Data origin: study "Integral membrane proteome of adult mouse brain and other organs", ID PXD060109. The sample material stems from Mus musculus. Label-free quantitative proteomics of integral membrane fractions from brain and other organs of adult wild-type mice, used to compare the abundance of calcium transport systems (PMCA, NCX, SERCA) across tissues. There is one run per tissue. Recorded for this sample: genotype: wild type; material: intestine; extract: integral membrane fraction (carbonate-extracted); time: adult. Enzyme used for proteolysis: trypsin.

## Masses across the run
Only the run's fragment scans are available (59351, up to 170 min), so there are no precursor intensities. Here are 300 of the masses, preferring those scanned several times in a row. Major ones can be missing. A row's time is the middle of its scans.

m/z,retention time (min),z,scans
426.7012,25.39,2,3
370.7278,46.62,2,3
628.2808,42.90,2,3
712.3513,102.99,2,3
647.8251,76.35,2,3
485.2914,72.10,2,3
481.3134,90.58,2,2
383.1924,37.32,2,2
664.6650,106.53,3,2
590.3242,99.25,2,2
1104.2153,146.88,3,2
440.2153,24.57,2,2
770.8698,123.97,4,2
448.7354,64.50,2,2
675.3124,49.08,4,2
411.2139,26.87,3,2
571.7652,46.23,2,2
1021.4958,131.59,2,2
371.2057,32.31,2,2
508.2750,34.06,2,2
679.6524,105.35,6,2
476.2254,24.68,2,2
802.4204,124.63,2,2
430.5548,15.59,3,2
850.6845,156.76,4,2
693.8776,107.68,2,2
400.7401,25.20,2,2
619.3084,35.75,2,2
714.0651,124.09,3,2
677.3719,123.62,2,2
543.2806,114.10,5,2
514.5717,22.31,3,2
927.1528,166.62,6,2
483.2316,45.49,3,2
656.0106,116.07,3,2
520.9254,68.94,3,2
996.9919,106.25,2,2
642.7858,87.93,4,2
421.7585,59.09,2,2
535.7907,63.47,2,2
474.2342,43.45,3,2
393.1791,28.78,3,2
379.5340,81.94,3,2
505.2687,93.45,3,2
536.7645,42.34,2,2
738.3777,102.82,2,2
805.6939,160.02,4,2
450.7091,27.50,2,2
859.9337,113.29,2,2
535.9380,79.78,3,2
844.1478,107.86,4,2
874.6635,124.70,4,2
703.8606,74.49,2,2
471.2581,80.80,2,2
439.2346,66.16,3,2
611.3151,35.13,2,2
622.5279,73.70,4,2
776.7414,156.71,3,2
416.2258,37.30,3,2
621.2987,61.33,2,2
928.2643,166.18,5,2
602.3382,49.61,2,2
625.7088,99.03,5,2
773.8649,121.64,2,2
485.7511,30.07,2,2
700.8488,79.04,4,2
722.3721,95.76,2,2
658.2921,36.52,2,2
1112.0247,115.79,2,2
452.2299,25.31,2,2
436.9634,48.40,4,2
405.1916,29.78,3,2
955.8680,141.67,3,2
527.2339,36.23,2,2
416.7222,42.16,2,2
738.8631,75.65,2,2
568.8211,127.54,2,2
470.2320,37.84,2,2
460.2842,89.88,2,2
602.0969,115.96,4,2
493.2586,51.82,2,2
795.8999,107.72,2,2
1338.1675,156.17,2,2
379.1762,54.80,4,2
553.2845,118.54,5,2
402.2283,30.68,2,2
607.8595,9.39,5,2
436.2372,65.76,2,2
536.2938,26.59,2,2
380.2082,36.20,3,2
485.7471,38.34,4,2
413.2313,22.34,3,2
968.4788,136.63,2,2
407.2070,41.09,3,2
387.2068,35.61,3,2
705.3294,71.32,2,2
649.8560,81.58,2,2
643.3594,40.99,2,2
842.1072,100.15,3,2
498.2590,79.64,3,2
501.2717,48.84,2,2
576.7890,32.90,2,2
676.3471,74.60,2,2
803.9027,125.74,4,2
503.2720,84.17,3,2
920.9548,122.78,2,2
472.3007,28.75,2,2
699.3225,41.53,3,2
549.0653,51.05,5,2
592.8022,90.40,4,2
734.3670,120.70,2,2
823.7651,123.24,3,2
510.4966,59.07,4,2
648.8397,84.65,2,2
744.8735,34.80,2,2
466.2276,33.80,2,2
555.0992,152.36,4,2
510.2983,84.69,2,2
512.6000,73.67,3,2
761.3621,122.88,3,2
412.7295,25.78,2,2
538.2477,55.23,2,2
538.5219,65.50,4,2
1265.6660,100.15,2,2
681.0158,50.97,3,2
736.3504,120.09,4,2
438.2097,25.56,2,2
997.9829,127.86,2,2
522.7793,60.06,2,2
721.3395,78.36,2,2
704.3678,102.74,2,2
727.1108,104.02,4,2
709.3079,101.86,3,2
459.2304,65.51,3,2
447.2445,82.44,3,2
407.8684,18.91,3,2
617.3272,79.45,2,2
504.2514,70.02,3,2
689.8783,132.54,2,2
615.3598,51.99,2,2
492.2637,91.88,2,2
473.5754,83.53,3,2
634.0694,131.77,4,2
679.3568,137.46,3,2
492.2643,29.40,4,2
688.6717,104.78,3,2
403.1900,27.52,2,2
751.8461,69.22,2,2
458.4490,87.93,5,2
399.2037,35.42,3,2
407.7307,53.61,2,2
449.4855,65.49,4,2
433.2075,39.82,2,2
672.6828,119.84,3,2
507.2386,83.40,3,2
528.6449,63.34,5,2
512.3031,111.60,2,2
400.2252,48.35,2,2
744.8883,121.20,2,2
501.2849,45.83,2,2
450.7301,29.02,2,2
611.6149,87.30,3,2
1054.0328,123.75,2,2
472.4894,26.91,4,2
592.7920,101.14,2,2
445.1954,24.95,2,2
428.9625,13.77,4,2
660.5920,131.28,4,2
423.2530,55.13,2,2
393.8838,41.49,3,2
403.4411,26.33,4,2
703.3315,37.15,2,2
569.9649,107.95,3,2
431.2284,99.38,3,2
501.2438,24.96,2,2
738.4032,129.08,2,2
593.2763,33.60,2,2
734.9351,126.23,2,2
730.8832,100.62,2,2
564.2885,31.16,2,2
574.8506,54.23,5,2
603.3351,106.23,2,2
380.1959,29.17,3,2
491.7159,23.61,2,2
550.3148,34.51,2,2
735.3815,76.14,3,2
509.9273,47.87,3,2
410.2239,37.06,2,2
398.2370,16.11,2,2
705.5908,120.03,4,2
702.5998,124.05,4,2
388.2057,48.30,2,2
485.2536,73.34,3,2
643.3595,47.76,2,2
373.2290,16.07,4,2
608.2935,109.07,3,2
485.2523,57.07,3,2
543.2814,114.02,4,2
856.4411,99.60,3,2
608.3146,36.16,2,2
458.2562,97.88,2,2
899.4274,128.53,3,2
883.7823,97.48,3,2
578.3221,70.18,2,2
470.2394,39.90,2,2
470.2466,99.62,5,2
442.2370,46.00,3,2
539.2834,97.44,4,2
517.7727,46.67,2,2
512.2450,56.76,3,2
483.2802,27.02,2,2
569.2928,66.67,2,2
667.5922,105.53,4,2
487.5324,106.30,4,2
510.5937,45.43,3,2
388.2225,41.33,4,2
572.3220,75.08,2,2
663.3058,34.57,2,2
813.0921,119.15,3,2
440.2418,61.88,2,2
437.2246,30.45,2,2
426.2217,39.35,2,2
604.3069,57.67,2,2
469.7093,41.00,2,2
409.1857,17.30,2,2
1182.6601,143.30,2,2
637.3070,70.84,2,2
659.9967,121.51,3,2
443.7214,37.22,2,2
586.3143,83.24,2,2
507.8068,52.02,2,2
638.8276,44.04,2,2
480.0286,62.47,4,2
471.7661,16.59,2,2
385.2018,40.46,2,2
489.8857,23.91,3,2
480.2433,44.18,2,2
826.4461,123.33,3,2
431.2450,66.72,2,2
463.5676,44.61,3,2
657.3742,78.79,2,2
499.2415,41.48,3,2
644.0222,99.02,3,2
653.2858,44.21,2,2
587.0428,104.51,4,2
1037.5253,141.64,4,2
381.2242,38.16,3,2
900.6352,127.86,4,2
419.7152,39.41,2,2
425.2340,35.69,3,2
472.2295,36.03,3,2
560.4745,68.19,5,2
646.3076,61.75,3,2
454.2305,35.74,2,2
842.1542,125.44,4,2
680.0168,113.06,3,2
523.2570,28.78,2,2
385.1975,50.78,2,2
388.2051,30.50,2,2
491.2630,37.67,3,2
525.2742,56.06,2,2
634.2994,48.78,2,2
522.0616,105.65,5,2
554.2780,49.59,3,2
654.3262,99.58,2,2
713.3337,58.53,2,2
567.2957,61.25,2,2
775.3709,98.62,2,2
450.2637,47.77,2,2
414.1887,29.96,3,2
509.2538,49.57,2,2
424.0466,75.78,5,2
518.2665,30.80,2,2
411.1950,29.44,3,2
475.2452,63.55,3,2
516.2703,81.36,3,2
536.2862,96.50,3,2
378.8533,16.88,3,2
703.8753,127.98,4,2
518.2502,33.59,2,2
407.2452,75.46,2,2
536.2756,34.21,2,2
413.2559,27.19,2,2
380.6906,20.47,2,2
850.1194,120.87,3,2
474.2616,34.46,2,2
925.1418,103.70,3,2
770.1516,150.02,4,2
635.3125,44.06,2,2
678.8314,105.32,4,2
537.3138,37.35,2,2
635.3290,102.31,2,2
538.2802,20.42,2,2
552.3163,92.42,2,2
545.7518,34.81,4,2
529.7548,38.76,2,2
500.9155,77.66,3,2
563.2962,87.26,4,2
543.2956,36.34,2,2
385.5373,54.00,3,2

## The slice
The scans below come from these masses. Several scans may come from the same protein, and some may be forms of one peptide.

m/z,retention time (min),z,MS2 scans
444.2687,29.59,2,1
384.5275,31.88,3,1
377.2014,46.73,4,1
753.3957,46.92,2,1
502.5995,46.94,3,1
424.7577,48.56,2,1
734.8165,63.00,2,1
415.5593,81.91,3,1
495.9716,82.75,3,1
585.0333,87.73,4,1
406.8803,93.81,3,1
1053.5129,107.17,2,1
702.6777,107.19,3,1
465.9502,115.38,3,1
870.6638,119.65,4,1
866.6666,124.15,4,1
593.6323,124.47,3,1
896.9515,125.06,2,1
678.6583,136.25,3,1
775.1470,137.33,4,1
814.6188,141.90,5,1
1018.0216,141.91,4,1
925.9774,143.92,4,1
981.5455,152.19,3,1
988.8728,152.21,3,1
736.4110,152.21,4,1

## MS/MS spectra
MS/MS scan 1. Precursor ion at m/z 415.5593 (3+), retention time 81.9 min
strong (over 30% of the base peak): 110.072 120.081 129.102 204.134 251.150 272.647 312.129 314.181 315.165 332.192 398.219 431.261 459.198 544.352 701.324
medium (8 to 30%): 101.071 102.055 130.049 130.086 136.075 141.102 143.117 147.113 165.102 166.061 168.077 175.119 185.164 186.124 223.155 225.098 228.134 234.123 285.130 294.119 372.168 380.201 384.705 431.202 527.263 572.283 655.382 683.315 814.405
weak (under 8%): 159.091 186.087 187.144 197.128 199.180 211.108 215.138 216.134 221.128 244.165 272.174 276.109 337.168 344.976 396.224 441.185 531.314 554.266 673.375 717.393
First choice: SSHFLELVQGK
ID confidence: 99%
Could also be: none
Peak assignments:
imm Q	101.071
imm E	102.055
imm H	110.072
imm F	120.081
y1-H2O	129.102
y1-NH3	130.086
y1	147.113
int QG	186.087
y2-H2O	186.124
y2	204.134
y4^2	216.134
int SH	225.098
int VQ	228.134
b3-H2O	294.119
b3	312.129
y3-H2O	314.181
y3-NH3	315.165
y3	332.192
int SHF	372.168
int HFL	398.219
a4	431.202
y4	431.261
b4-H2O	441.185
b4	459.198
int HFLE	527.263
b5-H2O	554.266
b5	572.283
y6-H2O	655.382
b6-H2O	683.315
b6	701.324
b7	814.405

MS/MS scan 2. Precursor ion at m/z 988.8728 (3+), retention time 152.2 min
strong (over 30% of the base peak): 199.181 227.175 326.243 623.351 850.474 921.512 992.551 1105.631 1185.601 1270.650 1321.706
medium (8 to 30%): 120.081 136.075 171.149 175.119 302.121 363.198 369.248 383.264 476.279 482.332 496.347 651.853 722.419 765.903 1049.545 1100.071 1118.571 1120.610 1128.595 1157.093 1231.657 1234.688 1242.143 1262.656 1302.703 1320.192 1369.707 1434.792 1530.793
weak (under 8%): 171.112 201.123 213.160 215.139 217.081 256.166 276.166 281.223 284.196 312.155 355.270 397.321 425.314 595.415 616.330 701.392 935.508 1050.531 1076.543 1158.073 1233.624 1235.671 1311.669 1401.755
First choice: ILVVGLGNTGGDIAVELSEIAAQVFLSTR + a sodium ion in place of a proton (+21.982 Da) (site open)
ID confidence: 90%
Could also be: none
Peak assignments:
imm F	120.081
int GL	171.112
y1	175.119
a2	199.181
int LS	201.123
int LV	213.160
int SE	217.081
b2	227.175
int VVG	256.166
y2	276.166
int IAV	284.196
b3	326.243
y3	363.198
int LVVG	369.248
b4	425.314
y4	476.279
b5	482.332
b6	595.415
y5	623.351
y6	722.419
y7	850.474
y8	921.512
y9	992.551
y20^2	1049.545
y21^2	1100.071
y10	1105.631
b12	1118.571
y22^2	1157.093
y23^2	1185.601
b13	1231.657
y24-NH3^2	1233.624
y11	1234.688
y24^2	1242.143
y25^2	1270.650
b14	1302.703
y26-NH3^2	1311.669
y26^2	1320.192
y12	1321.706
y27^2	1369.707
b15	1401.755
y13	1434.792
b16	1530.793

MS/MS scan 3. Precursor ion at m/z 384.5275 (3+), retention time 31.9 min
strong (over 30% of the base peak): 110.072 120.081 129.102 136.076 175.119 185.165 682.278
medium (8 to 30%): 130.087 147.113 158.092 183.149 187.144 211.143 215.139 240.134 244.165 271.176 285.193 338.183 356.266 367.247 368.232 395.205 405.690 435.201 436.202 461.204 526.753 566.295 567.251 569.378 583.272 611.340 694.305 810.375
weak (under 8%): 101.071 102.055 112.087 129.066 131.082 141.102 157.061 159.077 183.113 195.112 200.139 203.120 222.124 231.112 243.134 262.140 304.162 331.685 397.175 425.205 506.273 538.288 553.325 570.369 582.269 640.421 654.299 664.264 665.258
First choice: VLEKN[Deamidated]GDGYR
ID confidence: 99%
Could also be: none
Peak assignments:
imm E	102.055
imm R-NH3	112.087
imm Y	136.076
y1-NH3	158.092
y1	175.119
a2	185.165
y2	338.183
y3	395.205
y7-NH3^2	397.175
y7^2	405.690
y8-H2O^2	461.204
y9^2	526.753
y5	567.251
y6-H2O	664.264
y6-NH3	665.258
y6	682.278
y7	810.375

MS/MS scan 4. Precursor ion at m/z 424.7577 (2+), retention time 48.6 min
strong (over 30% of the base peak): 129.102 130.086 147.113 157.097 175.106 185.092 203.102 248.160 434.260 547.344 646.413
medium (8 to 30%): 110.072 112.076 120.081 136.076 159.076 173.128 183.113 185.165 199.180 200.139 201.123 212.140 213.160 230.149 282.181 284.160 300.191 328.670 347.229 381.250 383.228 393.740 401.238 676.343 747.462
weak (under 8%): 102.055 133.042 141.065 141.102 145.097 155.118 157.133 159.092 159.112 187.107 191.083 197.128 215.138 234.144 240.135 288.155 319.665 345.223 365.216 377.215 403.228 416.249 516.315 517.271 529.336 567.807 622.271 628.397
First choice: TTVLSVTK
ID confidence: 99%
Could also be: none
Peak assignments:
y1-H2O	129.102
y1-NH3	130.086
y1	147.113
int SV-CO	159.112
int TV-CO	173.128
a2	175.106
int TV-H2O	183.113
b2-H2O	185.092
int VL-CO	185.165
int SV	187.107
int TV	201.123
b2	203.102
int VL	213.160
y2-H2O	230.149
y2	248.160
int VLS-H2O	282.181
b3-H2O	284.160
int SVT	288.155
int VLS	300.191
y3	347.229
int TVLS	401.238
precursor-NH3^2	416.249
y4	434.260
y5-H2O	529.336
y5	547.344
y6-H2O	628.397
y6	646.413
y7	747.462

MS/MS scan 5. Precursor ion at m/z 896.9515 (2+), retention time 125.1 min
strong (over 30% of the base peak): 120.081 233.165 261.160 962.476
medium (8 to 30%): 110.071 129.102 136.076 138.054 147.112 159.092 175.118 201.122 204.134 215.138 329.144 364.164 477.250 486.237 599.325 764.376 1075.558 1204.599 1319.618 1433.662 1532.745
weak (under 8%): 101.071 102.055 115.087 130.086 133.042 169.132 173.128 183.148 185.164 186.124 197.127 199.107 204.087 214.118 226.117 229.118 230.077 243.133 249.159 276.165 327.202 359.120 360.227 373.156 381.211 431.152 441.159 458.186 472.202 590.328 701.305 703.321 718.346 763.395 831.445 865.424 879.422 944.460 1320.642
First choice: FIVNDELPTC[Propionamide]ILC[Carbamidomethyl]GK
ID confidence: 90%
Could also be: none
Peak assignments:
imm E	102.055
imm F	120.081
y1-H2O	129.102
y1-NH3	130.086
imm C(cam)	133.042
y1	147.112
y2-H2O	186.124
int PT	199.107
y2	204.134
int VN	214.118
int EL-CO	215.138
int ND	230.077
a2	233.165
int EL	243.133
b2	261.160
int IVN	327.202
int VND	329.144
int NDE	359.120
b3	360.227
y3	364.164
int VNDE	458.186
int NDEL	472.202
y4	477.250
int LPTC[Propionamide]	486.237
y5	590.328
b6-NH3	701.305
b6	718.346
y6	764.376
y7	865.424
y8-H2O	944.460
y8	962.476
y9	1075.558
y10	1204.599
y11	1319.618
y12	1433.662
y13	1532.745

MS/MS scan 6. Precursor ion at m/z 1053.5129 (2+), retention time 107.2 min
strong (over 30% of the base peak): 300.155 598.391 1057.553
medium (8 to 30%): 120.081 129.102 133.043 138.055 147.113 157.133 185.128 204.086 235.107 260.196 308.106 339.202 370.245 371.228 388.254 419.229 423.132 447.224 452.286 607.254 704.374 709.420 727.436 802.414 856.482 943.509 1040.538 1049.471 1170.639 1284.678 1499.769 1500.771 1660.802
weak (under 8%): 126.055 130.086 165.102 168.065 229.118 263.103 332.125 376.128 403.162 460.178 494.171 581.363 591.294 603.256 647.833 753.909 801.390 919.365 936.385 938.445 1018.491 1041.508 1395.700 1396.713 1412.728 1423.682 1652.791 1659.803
First choice: ALDFC[Carbamidomethyl]SQNINSEEPLQLK
ID confidence: 99%
Could also be: none
Peak assignments:
imm F	120.081
y1-H2O	129.102
y1-NH3	130.086
imm C(cam)	133.043
y1	147.113
a2	157.133
b2	185.128
int LD	229.118
int DF-CO	235.107
y2	260.196
int DF	263.103
b3	300.155
int FC[Carbamidomethyl]	308.106
int PLQ	339.202
y3-H2O	370.245
y3-NH3	371.228
int C[Carbamidomethyl]SQ	376.128
y3	388.254
a4	419.229
int DFC[Carbamidomethyl]	423.132
b4	447.224
int PLQL	452.286
y5-NH3	581.363
y5	598.391
b5	607.254
y6-H2O	709.420
y6	727.436
y7	856.482
b8-NH3	919.365
b8	936.385
y8	943.509
b9	1049.471
y9	1057.553
y10	1170.639
y11	1284.678
y12-NH3	1395.700
y12-NH3 13C	1396.713
y12	1412.728
y13	1499.769
y13 13C	1500.771
y14	1659.803
y14 13C	1660.802

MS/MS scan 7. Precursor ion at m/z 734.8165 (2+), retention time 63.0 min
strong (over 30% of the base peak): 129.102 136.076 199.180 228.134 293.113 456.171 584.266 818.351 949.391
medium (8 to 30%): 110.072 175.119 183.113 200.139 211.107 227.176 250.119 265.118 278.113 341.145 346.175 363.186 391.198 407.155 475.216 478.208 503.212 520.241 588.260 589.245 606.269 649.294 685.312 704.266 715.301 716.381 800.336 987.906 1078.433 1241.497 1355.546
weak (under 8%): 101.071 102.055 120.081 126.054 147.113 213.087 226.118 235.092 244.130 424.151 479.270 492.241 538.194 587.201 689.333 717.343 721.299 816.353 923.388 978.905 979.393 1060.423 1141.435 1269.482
First choice: INYEMPDQDKTD
ID confidence: 99%
Could also be: none
Peak assignments:
imm Q	101.071
imm E	102.055
imm Y	136.076
a2	200.139
b2-NH3	211.107
int PD	213.087
b2	228.134
y2	235.092
int DK	244.130
int NY-CO	250.119
int YE-CO	265.118
int NY	278.113
int YE	293.113
int PDQ	341.145
y3	363.186
b3	391.198
int NYE	407.155
int YEM	424.151
int PDQD	456.171
a4	492.241
b4-NH3	503.212
b4	520.241
int NYEM	538.194
int PDQDK	584.266
y5-H2O	588.260
y5-NH3	589.245
y5	606.269
int PDQDKT	685.312
y6-NH3	704.266
y6	721.299
y7-H2O	800.336
y7	818.351
y8	949.391
y9-H2O	1060.423
y9	1078.433
y10	1241.497
y11	1355.546

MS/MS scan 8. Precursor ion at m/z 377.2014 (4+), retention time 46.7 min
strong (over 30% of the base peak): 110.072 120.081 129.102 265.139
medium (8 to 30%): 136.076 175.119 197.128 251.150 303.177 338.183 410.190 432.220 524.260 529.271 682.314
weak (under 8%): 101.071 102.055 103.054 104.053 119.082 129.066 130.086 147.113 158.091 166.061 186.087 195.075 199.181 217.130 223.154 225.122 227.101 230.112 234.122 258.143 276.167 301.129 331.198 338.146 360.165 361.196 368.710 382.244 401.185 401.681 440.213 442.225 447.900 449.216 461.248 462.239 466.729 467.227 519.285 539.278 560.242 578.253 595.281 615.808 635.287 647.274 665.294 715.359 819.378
First choice: FKGQILHSQEYR
ID confidence: 99%
Could also be: none
Peak assignments:
imm Q	101.071
imm E	102.055
imm H	110.072
imm F	120.081
imm Y	136.076
y1-NH3	158.091
y1	175.119
b2	276.167
y2	338.183
y6-H2O^2	401.185
y6-NH3^2	401.681
y6^2	410.190
y3-H2O	449.216
b4	461.248
y7^2	466.729
y3	467.227
y4-NH3	578.253
y4	595.281
y10^2	615.808
y5-NH3	665.294
y5	682.314
y6	819.378

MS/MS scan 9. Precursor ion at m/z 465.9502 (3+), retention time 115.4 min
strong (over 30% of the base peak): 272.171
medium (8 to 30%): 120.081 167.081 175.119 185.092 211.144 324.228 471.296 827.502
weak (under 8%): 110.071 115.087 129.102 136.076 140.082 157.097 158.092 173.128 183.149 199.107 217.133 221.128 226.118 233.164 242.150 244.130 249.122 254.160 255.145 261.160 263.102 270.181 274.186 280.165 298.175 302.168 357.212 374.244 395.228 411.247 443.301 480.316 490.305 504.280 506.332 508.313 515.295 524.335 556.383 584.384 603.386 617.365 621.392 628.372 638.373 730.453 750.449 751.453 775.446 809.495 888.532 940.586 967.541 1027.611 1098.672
First choice: PSIPLLFIKDPR
ID confidence: 99%
Could also be: none
Peak assignments:
imm F	120.081
a2	157.097
y1-NH3	158.092
b2-H2O	167.081
y1	175.119
int IP-CO	183.149
b2	185.092
int IP	211.144
int LF-CO	233.164
int KD	244.130
y2-H2O	254.160
y2-NH3	255.145
int LF	261.160
a3	270.181
y2	272.171
b3-H2O	280.165
b3	298.175
int IPL	324.228
int IKD	357.212
int LLF	374.244
b4	395.228
int PLLF	471.296
a5	480.316
b5-H2O	490.305
int FIKD	504.280
b5	508.313
y4	515.295
int PLLFI	584.384
b6-H2O	603.386
b6	621.392
y5	628.372
b7-H2O	750.449
y6	775.446
y7	888.532
y9	1098.672

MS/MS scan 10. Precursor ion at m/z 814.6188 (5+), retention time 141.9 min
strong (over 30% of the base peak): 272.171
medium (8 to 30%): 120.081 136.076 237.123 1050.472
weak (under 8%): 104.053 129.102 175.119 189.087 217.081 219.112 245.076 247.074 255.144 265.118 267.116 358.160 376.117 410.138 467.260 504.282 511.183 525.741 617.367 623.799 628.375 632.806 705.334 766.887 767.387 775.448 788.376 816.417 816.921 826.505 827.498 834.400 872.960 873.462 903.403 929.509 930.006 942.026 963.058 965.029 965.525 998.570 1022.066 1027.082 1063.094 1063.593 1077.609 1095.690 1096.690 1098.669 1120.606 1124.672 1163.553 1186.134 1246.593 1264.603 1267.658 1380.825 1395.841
Compared with scan 9, the neutral mass is about 2673.23 Da heavier. Recurring here: that scan's y1, y2, y5, y6 and y9.
First choice: DTSQDKLDFITYMDELTQC[Carbamidomethyl]IGAKPSIPLLFIKDPR
ID confidence: 90%
Could also be: none
Peak assignments:
imm M	104.053
imm F	120.081
imm Y	136.076
y1	175.119
a2	189.087
b2	217.081
int TY-CO	237.123
int DE	245.076
int MD	247.074
y2-NH3	255.144
int TY	265.118
y2	272.171
int DEL	358.160
int MDE	376.117
int YMD	410.138
int KLDF	504.282
int TYMD	511.183
b9^2	525.741
b11-H2O^2	623.799
y5	628.375
b11^2	632.806
b12-H2O^2	705.334
y6	775.448
b7	788.376
y15^2	826.505
b8	903.403
y17^2	963.058
y18^2	1027.082
b9	1050.472
y19^2	1077.609
y9	1098.669
b10	1163.553
b11-H2O	1246.593
b11	1264.603
y12	1395.841

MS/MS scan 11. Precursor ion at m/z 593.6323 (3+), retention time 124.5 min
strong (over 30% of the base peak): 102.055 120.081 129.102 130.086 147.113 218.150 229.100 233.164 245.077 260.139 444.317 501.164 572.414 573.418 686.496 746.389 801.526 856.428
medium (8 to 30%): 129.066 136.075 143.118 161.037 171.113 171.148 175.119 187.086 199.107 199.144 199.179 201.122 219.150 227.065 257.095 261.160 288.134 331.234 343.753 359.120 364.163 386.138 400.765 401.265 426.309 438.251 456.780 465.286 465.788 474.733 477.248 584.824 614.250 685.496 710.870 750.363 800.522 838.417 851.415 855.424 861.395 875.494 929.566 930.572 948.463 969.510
Compared with scan 5, this peptide measures about 14.01 Da lighter. Shared peaks include that scan's b2, y1, y3 and y4. Shifted by that mass: scan 5's y6 to 750.363, y7 to 851.415, y8 to 948.463.
First choice: FIVNDELPTC[Carbamidomethyl]ILC[Carbamidomethyl]GK
ID confidence: 99%
Could also be: none
Peak assignments:
imm E	102.055
imm F	120.081
y1-H2O	129.102
y1-NH3	130.086
y1	147.113
a2	233.164
b2	261.160
int NDE	359.120
y3	364.163
y8^2	474.733
y4	477.248
y6	750.363
y7	851.415
y8	948.463

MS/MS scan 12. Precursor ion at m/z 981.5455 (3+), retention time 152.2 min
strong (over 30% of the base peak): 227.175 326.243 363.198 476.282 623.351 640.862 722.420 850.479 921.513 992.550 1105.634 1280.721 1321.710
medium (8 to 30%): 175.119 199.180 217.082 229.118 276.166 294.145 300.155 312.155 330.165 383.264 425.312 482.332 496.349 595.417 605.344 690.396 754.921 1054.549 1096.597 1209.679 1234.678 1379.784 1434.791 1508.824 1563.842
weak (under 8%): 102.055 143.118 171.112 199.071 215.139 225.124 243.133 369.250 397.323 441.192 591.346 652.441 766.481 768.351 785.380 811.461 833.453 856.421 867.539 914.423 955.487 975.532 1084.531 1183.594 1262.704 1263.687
Compared with scan 2, the neutral mass is about 21.98 Da lighter. The peaks in common include that scan's y6, y7, y8, y9, y10, y11, y12 and y13. Shifted by that mass: scan 2's b12 to 1096.597, b13 to 1209.679, b14 to 1280.721, b15 to 1379.784, b16 to 1508.824.
First choice: ILVVGLGNTGGDIAVELSEIAAQVFLSTR
ID confidence: 99%
Could also be: none
Peak assignments:
imm E	102.055
int GL-CO	143.118
int GL	171.112
y1	175.119
int SE-H2O	199.071
a2	199.180
int EL-CO	215.139
int SE	217.082
int EL-H2O	225.124
b2	227.175
int DI	229.118
int EL	243.133
y2	276.166
int DIA	300.155
int ELS-H2O	312.155
b3	326.243
int ELS	330.165
y3	363.198
int LVVG	369.250
b4	425.312
y4	476.282
b5	482.332
b6	595.417
y5-H2O	605.344
y5	623.351
b7	652.441
y6	722.420
b8	766.481
y7-NH3	833.453
y7	850.479
y8	921.513
precursor-H2O^3	975.532
y9	992.550
b12	1096.597
y10	1105.634
b13	1209.679
y11	1234.678
b14-H2O	1262.704
b14-NH3	1263.687
b14	1280.721
y12	1321.710
b15	1379.784
y13	1434.791
b16	1508.824
y14	1563.842

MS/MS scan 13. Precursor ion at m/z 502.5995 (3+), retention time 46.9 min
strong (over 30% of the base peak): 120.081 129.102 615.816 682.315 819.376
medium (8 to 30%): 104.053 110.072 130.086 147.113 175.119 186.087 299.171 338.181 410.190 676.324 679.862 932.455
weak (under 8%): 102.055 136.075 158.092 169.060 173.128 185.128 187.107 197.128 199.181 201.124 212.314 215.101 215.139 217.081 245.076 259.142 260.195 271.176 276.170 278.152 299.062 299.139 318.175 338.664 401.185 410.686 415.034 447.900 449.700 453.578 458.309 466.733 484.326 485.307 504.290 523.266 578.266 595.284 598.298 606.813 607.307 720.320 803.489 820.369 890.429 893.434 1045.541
Same neutral mass as scan 8, at another charge and at about the same time. The peaks in common include that scan's y1, y2, y4, y5, y6, y6^2, y7^2 and y10^2.
First choice: FKGQILHSQEYR
ID confidence: 99%
Could also be: none
Peak assignments:
imm E	102.055
imm H	110.072
imm F	120.081
imm Y	136.075
y1-NH3	158.092
y1	175.119
int GQ	186.087
b2-NH3	259.142
b2	276.170
int GQI	299.171
y2	338.181
y6-H2O^2	401.185
y6^2	410.190
y11^3	453.578
y7^2	466.733
y4	595.284
y10-H2O^2	606.813
y10-NH3^2	607.307
y10^2	615.816
y11^2	679.862
y5	682.315
y6	819.376
y7	932.455
y8	1045.541

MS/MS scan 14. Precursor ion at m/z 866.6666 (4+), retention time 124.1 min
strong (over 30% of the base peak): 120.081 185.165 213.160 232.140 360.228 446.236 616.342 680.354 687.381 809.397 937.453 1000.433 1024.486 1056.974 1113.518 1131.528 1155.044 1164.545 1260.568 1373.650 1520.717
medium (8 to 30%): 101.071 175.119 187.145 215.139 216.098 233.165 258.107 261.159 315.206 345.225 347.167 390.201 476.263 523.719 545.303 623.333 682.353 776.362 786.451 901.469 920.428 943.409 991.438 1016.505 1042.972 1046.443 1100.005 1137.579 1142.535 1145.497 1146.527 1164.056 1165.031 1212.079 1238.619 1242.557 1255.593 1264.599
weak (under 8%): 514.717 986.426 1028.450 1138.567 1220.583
First choice: TEENRGEETVSSSQVDHNLITLSQEGFMLGR
ID confidence: 99%
Could also be: none
Peak assignments:
imm Q	101.071
imm F	120.081
y1	175.119
int IT-CO	187.145
int IT	215.139
int SQ	216.098
y2	232.140
int QE	258.107
y3	345.225
y4	476.263
b9-H2O^2	514.717
b9^2	523.719
y5	623.333
y6	680.354
b21^3	776.362
y7	809.397
y8-NH3	920.428
y8	937.453
b17^2	943.409
b18^2	1000.433
y9	1024.486
b9	1046.443
b19^2	1056.974
b20^2	1113.518
y10	1137.579
b10	1145.497
b21-H2O^2	1155.044
b22-NH3^2	1212.079
b22^2	1220.583
y11	1238.619
b23-NH3^2	1255.593

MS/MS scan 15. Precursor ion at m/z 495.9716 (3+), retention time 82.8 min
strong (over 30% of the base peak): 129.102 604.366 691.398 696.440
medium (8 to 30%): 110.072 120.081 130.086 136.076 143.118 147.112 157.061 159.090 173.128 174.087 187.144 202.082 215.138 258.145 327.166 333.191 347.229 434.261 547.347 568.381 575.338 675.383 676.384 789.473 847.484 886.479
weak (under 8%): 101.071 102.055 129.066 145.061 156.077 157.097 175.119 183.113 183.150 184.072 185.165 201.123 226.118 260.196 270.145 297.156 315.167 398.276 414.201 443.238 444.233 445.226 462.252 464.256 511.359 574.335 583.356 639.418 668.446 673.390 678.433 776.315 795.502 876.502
First choice: KVAVIGAGVSGLSSIK
ID confidence: 99%
Could also be: none
Peak assignments:
int GA-CO	101.071
int GA	129.066
y1-H2O	129.102
y1-NH3	130.086
int SG	145.061
y1	147.112
int GV	157.097
int LS-CO	173.128
int LS-H2O	183.113
int LS	201.123
int SGL	258.145
y2	260.196
int AGVS	315.167
y3	347.229
b4	398.276
y4	434.261
b5	511.359
y5	547.347
b6	568.381
y6	604.366
b7	639.418
a8	668.446
y7-H2O	673.390
b8-H2O	678.433
y7	691.398
b8	696.440
b9	795.502
y9	847.484

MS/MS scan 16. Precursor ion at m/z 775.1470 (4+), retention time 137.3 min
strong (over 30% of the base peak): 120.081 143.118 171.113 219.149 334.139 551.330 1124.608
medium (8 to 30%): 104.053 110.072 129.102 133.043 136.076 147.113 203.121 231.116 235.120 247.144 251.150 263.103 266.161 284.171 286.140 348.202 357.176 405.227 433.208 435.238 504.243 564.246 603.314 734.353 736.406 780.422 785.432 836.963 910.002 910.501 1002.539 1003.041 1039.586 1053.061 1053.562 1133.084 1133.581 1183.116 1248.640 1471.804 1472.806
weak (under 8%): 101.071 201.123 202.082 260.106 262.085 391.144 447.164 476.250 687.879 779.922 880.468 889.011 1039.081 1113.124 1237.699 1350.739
First choice: AVFDAVMVC[Carbamidomethyl]TGQFLSPHLPLESFPGIHK
ID confidence: 99%
Could also be: none
Peak assignments:
imm Q	101.071
imm M	104.053
imm H	110.072
imm F	120.081
y1-H2O	129.102
imm C(cam)	133.043
a2	143.118
y1	147.113
b2	171.113
int LS	201.123
int VM-CO	203.121
int VF-CO	219.149
int VM	231.116
int PH	235.120
int VF	247.144
int HL	251.150
int VC[Carbamidomethyl]	260.106
int C[Carbamidomethyl]T	262.085
int FD	263.103
y2-H2O	266.161
y2	284.171
int DAV	286.140
int FDA	334.139
int PHL	348.202
int MVC[Carbamidomethyl]	391.144
int PGIH	405.227
b4	433.208
int LSPH	435.238
int C[Carbamidomethyl]TGQ	447.164
a5	476.250
b5	504.243
y5	551.330
b6	603.314
y12^2	687.879
b7	734.353
y13^2	736.406
y14^2	779.922
y14^2 13C	780.422
y7	785.432
y16^2	910.002
y16^2 13C	910.501
y18^2	1002.539
y18^2 13C	1003.041
y19^2	1053.061
y19^2 13C	1053.562
y10	1124.608
y20^2	1133.084
y20^2 13C	1133.581
y11	1237.699
y13	1471.804
y13 13C	1472.806

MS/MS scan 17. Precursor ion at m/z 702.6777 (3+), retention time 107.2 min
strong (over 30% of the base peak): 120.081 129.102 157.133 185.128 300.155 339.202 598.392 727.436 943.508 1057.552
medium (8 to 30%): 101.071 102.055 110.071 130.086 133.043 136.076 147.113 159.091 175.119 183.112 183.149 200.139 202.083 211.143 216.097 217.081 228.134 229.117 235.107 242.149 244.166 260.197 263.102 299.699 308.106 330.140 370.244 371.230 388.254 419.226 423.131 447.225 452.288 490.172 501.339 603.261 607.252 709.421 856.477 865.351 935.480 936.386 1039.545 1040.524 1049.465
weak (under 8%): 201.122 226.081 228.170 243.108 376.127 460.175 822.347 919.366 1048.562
The same neutral mass as scan 6, in a different charge state and at about the same time. The peaks in common include scan 6's y1, y2, y3, y5, y6, y7, y8 and y9.
First choice: ALDFC[Carbamidomethyl]SQNINSEEPLQLK
ID confidence: 99%
Could also be: none
Peak assignments:
imm Q	101.071
imm E	102.055
imm F	120.081
y1-H2O	129.102
y1-NH3	130.086
imm C(cam)	133.043
y1	147.113
a2	157.133
int PL-CO	183.149
b2	185.128
int NI-CO	200.139
int LD-CO	201.122
int NS	202.083
int PL	211.143
int SQ	216.097
int SE	217.081
int NI	228.134
int LD	229.117
int DF-CO	235.107
int LQ	242.149
int QN	243.108
y2	260.197
int DF	263.102
y5^2	299.699
b3	300.155
int FC[Carbamidomethyl]	308.106
int SQN	330.140
int PLQ	339.202
y3-H2O	370.244
y3-NH3	371.230
int C[Carbamidomethyl]SQ	376.127
y3	388.254
a4	419.226
int DFC[Carbamidomethyl]	423.131
b4	447.225
int PLQL	452.288
int C[Carbamidomethyl]SQN	490.172
y4	501.339
y5	598.392
b5	607.252
y6-H2O	709.421
y6	727.436
b7	822.347
y7	856.477
b8-NH3	919.366
b8	936.386
y8	943.508
y9-H2O	1039.545
y9-NH3	1040.524
b9	1049.465
y9	1057.552

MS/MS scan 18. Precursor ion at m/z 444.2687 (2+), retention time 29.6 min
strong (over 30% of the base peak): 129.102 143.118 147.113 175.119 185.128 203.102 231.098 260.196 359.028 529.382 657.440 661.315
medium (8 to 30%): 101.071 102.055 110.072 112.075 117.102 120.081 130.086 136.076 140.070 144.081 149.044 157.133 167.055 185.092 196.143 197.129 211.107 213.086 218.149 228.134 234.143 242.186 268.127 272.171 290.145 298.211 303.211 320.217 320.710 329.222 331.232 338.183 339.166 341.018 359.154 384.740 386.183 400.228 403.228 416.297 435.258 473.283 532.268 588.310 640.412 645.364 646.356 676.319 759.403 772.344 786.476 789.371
First choice: TEQLIKR
ID confidence: 99%
Could also be: none
Peak assignments:
imm Q	101.071
imm E	102.055
y1	175.119
a2	203.102
b2-H2O	213.086
b2	231.098
y2	303.211
y5-NH3^2	320.710
y5^2	329.222
b3	359.154
y6-H2O^2	384.740
y3	416.297
precursor-H2O^2	435.258
y4	529.382
y5-NH3	640.412
y5	657.440
y6	786.476

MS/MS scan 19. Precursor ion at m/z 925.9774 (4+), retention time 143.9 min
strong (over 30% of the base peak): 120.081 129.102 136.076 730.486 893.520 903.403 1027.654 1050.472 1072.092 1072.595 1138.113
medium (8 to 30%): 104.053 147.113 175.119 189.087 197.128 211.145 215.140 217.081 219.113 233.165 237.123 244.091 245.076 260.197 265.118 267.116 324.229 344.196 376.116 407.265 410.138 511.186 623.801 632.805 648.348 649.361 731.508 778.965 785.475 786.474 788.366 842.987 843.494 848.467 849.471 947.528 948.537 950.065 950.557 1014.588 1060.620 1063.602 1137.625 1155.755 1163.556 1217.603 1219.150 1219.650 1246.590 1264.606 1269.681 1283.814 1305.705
Compared with scan 10, the neutral mass is about 368.18 Da lighter. The peaks in common include that scan's b2, b7, b8, b9, b10, b11 and b11^2. Shifted by that mass, divided by the ion's charge: scan 10's y5 to 260.197 (y2 here), y6 to 407.265 (y3 here), y9 to 730.486 (y6 here), y12 to 1027.654 (y9 here), y17^2 to 778.965 (y14^2 here).
First choice: DTSQDKLDFITYMDELTQC[Carbamidomethyl]IGAKPSIPLLFIK
ID confidence: 99%
Could also be: none
Peak assignments:
imm M	104.053
imm F	120.081
y1-H2O	129.102
imm Y	136.076
y1	147.113
a2	189.087
int IP	211.145
b2	217.081
int TY-CO	237.123
int QD	244.091
int DE	245.076
y2	260.197
int TY	265.118
int IPL	324.229
int MDE	376.116
y3	407.265
int YMD	410.138
int TYMD	511.186
b11-H2O^2	623.801
b11^2	632.805
y6	730.486
y14^2	778.965
b7	788.366
y15^2	842.987
y15^2 13C	843.494
y16^2	893.520
b8	903.403
y17^2	950.065
y18^2	1014.588
y9	1027.654
b9	1050.472
y19^2	1072.092
y19^2 13C	1072.595
y20^2	1137.625
y10	1155.755
b10	1163.556
y21^2	1219.150
y21^2 13C	1219.650
b11-H2O	1246.590
b11	1264.606
y22^2	1269.681
y12	1283.814
Probably mixed in: ITVNTFPPQVHLLPPPSEELALNELVSLTC[Carbamidomethyl]LVR, charge 4, m/z 925.01; its peaks: y1 175.119, b2 215.140, y5 648.348, y7 848.467, y8 947.528, y9 1060.620

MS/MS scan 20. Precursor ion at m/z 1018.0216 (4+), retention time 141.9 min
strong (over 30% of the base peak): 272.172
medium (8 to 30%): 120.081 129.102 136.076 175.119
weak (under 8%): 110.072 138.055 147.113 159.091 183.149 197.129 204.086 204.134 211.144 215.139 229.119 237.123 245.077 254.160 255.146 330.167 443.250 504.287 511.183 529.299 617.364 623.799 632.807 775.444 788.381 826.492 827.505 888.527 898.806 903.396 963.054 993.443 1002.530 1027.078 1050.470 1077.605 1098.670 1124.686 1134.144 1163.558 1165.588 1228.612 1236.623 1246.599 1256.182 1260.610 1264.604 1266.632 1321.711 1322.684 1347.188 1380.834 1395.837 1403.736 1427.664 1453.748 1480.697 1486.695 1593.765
The same neutral mass as scan 10, in a different charge state and at about the same time. The peaks in common include that scan's y2, y6, y9, y12, y15^2, y17^2, y18^2 and y19^2.
First choice: DTSQDKLDFITYMDELTQC[Carbamidomethyl]IGAKPSIPLLFIKDPR
ID confidence: 99%
Could also be: none
Peak assignments:
imm F	120.081
imm Y	136.076
y1	175.119
int IP-CO	183.149
int IT-H2O	197.129
int IP	211.144
int IT	215.139
int LD	229.119
int DE	245.077
y2-H2O	254.160
y2-NH3	255.146
y2	272.172
int TYMD	511.183
b11-H2O^2	623.799
b11^2	632.807
y6	775.444
b7	788.381
y15^2	826.492
y7	888.527
b8	903.396
y17^2	963.054
y18^2	1027.078
b9	1050.470
y19^2	1077.605
y9	1098.670
y20^2	1134.144
b10	1163.558
b11-H2O	1246.599
y22^2	1256.182
b11	1264.604
b33^3	1266.632
y23^2	1321.711
y12	1395.837
b12	1427.664
y25^2	1453.748

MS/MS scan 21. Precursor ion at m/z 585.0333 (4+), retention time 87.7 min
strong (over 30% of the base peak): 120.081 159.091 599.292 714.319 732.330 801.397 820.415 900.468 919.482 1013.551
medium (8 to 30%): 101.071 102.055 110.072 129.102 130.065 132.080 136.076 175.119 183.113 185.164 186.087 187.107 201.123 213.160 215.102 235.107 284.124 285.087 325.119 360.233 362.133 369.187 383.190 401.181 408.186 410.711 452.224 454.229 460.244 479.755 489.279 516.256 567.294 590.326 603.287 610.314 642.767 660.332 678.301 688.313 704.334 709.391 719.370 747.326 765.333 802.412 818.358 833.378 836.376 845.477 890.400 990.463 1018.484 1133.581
First choice: RPDFSETGQWDVVTETEGKR
ID confidence: 99%
Could also be: none
Peak assignments:
imm Q	101.071
imm E	102.055
imm F	120.081
imm W	159.091
y1	175.119
int VT-H2O	183.113
int GQ	186.087
int DV-CO	187.107
int VT	201.123
int DV	215.102
int FS	235.107
y3	360.233
b3	369.187
int WDV	401.181
b7-H2O^2	408.186
y7^2	410.711
y8^2	460.244
y4	489.279
b4	516.256
y10^2	567.294
y5	590.326
b5	603.287
y11^2	660.332
a6	704.334
b6-H2O	714.319
y6	719.370
b6	732.330
y7-H2O	802.412
y7	820.415
b7	833.378
b8	890.400
y8	919.482
y10	1133.581

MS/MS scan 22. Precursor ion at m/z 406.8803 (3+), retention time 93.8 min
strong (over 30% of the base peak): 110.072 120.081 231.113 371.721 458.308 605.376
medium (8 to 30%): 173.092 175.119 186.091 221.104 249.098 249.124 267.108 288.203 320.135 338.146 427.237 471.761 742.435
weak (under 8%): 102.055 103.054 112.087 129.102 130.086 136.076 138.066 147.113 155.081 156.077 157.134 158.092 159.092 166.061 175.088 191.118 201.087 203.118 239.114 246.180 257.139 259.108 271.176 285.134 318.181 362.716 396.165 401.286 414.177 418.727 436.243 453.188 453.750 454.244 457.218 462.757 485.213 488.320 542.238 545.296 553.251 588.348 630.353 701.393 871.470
First choice: EFAEHFGLLR
ID confidence: 99%
Could also be: none
Peak assignments:
a1	102.055
imm H	110.072
imm R-NH3	112.087
imm F	120.081
y1-NH3	158.092
int AE-CO	173.092
y1	175.119
int AE	201.087
int EH-CO	239.114
int EH-H2O	249.098
a2	249.124
int HF-CO	257.139
b2-H2O	259.108
int EH	267.108
y2-NH3	271.176
int HF	285.134
y2	288.203
int FGL	318.181
int AEH-H2O	320.135
int AEH	338.146
y6^2	371.721
int EHF-H2O	396.165
y3	401.286
int EHF	414.177
y7-H2O^2	427.237
y7^2	436.243
b8-H2O^2	457.218
y4	458.308
y8-H2O^2	462.757
y8^2	471.761
int FAEH	485.213
y9^2	545.296
y5-NH3	588.348
y5	605.376
y6	742.435
y7	871.470

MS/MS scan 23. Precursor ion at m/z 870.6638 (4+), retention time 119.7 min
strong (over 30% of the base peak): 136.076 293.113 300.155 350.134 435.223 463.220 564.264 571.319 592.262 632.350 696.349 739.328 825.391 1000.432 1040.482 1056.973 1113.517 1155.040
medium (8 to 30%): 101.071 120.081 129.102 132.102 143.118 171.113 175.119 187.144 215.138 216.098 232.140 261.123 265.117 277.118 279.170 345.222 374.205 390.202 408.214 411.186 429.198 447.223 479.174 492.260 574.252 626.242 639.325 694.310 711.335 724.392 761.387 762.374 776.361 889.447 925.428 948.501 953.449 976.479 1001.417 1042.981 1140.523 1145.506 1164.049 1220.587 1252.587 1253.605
Compared with scan 14, this peptide measures about 15.99 Da heavier. Recurring here: that scan's b18^2, b19^2, b20^2, b21^3, b22^2, y1, y2 and y3. Moved by the same mass: scan 14's y4 to 492.260, y5 to 639.325, y6 to 696.349, y7 to 825.391, y8 to 953.449.
First choice: TEENRGEETVSSSQVDHNLITLSQEGFM[Oxidation]LGR
ID confidence: 90%
Could also be: none
Peak assignments:
imm Q	101.071
imm F	120.081
y1	175.119
y2	232.140
y3	345.222
y4	492.260
y6-CH4SO	632.350
y5	639.325
y6	696.349
b21^3	776.361
y7	825.391
y8-CH4SO	889.447
y8	953.449
y9-CH4SO	976.479
b18^2	1000.432
y9	1040.482
b19^2	1056.973
b20^2	1113.517
b10	1145.506
b21-H2O^2	1155.040
b21^2	1164.049
b22^2	1220.587

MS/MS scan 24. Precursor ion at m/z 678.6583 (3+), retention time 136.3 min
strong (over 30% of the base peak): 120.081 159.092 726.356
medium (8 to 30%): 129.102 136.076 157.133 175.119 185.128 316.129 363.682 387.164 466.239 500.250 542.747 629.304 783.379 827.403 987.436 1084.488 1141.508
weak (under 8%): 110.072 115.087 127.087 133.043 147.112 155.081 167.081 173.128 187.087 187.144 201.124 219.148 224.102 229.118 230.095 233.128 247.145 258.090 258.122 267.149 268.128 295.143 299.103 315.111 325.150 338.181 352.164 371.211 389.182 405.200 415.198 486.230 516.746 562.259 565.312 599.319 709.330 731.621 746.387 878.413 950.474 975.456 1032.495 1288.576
First choice: LAWEVFFGPC[Carbamidomethyl]TPYQYR
ID confidence: 99%
Could also be: none
Peak assignments:
imm F	120.081
int GP-CO	127.087
imm C(cam)	133.043
imm Y	136.076
int GP	155.081
a2	157.133
imm W	159.092
y1	175.119
b2	185.128
int EV-CO	201.124
int VF-CO	219.148
int EV	229.118
int PC[Carbamidomethyl]-CO	230.095
int VF	247.145
int PC[Carbamidomethyl]	258.090
int AW	258.122
int FF-CO	267.149
int FF	295.143
int GPC[Carbamidomethyl]	315.111
int WE	316.129
y2	338.181
int FFG	352.164
y5^2	363.682
b3	371.211
int AWE	387.164
int PYQ	389.182
y6-H2O^2	405.200
int WEV	415.198
y3	466.239
int AWEV	486.230
b4	500.250
y8^2	542.747
b5	599.319
y4	629.304
y5-NH3	709.330
y5	726.356
b6	746.387
y6	827.403
b8	950.474
y7	987.436
y8	1084.488
y9	1141.508
y10	1288.576

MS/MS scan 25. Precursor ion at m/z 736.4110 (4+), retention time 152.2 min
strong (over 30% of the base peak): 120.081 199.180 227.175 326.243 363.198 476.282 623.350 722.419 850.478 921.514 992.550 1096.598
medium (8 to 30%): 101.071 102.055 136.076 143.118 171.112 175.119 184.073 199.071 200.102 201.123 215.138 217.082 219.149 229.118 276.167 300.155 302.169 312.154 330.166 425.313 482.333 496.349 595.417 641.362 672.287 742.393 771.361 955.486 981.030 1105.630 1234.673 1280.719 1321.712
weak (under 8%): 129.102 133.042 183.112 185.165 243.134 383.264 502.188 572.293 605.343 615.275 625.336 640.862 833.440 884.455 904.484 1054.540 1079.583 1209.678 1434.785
Same neutral mass as scan 12, in a different charge state and at about the same time. The peaks in common include scan 12's y6, y7, y8, y9, y10, y11, y12 and y13.
First choice: ILVVGLGNTGGDIAVELSEIAAQVFLSTR
ID confidence: 99%
Could also be: none
Peak assignments:
imm Q	101.071
imm E	102.055
imm F	120.081
int GL-CO	143.118
int GL	171.112
y1	175.119
int LS-H2O	183.112
int SE-H2O	199.071
a2	199.180
int AQ	200.102
int LS	201.123
int EL-CO	215.138
int SE	217.082
b2	227.175
int DI	229.118
int EL	243.134
y2	276.167
int DIA	300.155
int LST	302.169
int ELS-H2O	312.154
b3	326.243
int ELS	330.166
y3	363.198
b4	425.313
y4	476.282
b5	482.333
b6	595.417
y5-H2O	605.343
y5	623.350
y6	722.419
y7	850.478
y8-NH3	904.484
y8	921.514
y9	992.550
b12	1096.598
y10	1105.630
b13	1209.678
y11	1234.673
b14	1280.719
y12	1321.712
y13	1434.785

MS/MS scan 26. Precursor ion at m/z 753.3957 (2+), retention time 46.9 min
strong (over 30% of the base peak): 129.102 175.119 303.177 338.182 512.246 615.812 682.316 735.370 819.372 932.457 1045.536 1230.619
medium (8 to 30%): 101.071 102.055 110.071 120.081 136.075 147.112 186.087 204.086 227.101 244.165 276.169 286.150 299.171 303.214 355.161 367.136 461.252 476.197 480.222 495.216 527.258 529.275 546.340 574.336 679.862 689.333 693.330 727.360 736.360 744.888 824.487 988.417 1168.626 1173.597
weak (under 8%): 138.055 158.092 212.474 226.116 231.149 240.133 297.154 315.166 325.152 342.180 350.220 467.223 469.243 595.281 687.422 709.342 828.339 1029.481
The same neutral mass as scan 13, at another charge and at about the same time. Shared peaks include scan 13's y2, y4, y5, y6, y7, y8, y10^2 and y11^2.
First choice: FKGQILHSQEYR
ID confidence: 99%
Could also be: none
Peak assignments:
imm Q	101.071
imm E	102.055
imm H	110.071
imm F	120.081
imm Y	136.075
y1-NH3	158.092
y1	175.119
int GQ	186.087
b2	276.169
int GQI	299.171
y2	338.182
b4	461.252
y3	467.223
a5	546.340
b5	574.336
y4	595.281
y10^2	615.812
y11^2	679.862
y5	682.316
b6	687.422
precursor-NH3^2	744.888
y6	819.372
b7	824.487
y7	932.457
y8	1045.536
b10	1168.626
y9	1173.597
y10	1230.619

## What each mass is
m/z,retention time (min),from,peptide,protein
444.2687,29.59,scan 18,TEQLIKR,Fmo4
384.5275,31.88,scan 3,VLEKN[Deamidated]GDGYR,Btnl1
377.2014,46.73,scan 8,FKGQILHSQEYR,Fmo4
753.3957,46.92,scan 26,FKGQILHSQEYR,Fmo4
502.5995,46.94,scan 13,FKGQILHSQEYR,Fmo4
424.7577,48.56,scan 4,TTVLSVTK,Fmo4
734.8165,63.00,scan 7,INYEMPDQDKTD,Btnl1
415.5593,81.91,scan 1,SSHFLELVQGK,Fmo4
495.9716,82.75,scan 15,KVAVIGAGVSGLSSIK,Fmo4
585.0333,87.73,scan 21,RPDFSETGQWDVVTETEGKR,Fmo4
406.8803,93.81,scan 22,EFAEHFGLLR,Fmo4
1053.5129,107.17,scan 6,ALDFC[Carbamidomethyl]SQNINSEEPLQLK,Btnl1
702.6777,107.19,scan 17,ALDFC[Carbamidomethyl]SQNINSEEPLQLK,Btnl1
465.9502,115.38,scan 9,PSIPLLFIKDPR,Fmo4
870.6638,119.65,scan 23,TEENRGEETVSSSQVDHNLITLSQEGFM[Oxidation]LGR,Btnl1
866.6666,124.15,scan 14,TEENRGEETVSSSQVDHNLITLSQEGFMLGR,Btnl1
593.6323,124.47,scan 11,FIVNDELPTC[Carbamidomethyl]ILC[Carbamidomethyl]GK,Fmo4
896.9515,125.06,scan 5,FIVNDELPTC[Propionamide]ILC[Carbamidomethyl]GK,Fmo4
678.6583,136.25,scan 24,LAWEVFFGPC[Carbamidomethyl]TPYQYR,Fmo4
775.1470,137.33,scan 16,AVFDAVMVC[Carbamidomethyl]TGQFLSPHLPLESFPGIHK,Fmo4
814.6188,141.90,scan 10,DTSQDKLDFITYMDELTQC[Carbamidomethyl]IGAKPSIPLLFIKDPR,Fmo4
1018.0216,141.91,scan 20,DTSQDKLDFITYMDELTQC[Carbamidomethyl]IGAKPSIPLLFIKDPR,Fmo4
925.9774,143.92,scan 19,DTSQDKLDFITYMDELTQC[Carbamidomethyl]IGAKPSIPLLFIK,Fmo4
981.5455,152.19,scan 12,ILVVGLGNTGGDIAVELSEIAAQVFLSTR,Fmo4
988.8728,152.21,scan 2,"ILVVGLGNTGGDIAVELSEIAAQVFLSTR plus a sodium ion in place of a proton (+21.982 Da), site not determined",Fmo4
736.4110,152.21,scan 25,ILVVGLGNTGGDIAVELSEIAAQVFLSTR,Fmo4

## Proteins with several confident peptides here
- Scans 1, 2, 4, 5, 8, 9, 10, 11, 12, 13, 15, 16, 18, 19, 20, 21, 22, 24, 25 and 26: 14 peptides of Dimethylaniline monooxygenase [N-oxide-forming] 4 (Fmo4, Q8VHG0). These scans cover residues 4-19, 93-102, 108-135, 138-177, 187-215, 280-294, 410-416, 421-471 and 532-542 of its 560 residues.
- Scans 3, 6, 7, 14, 17 and 23: 4 peptides of Butyrophilin-like protein 1 (Btnl1, Q7TST0). These scans cover residues 345-356, 359-389 and 425-452 of its 509 residues.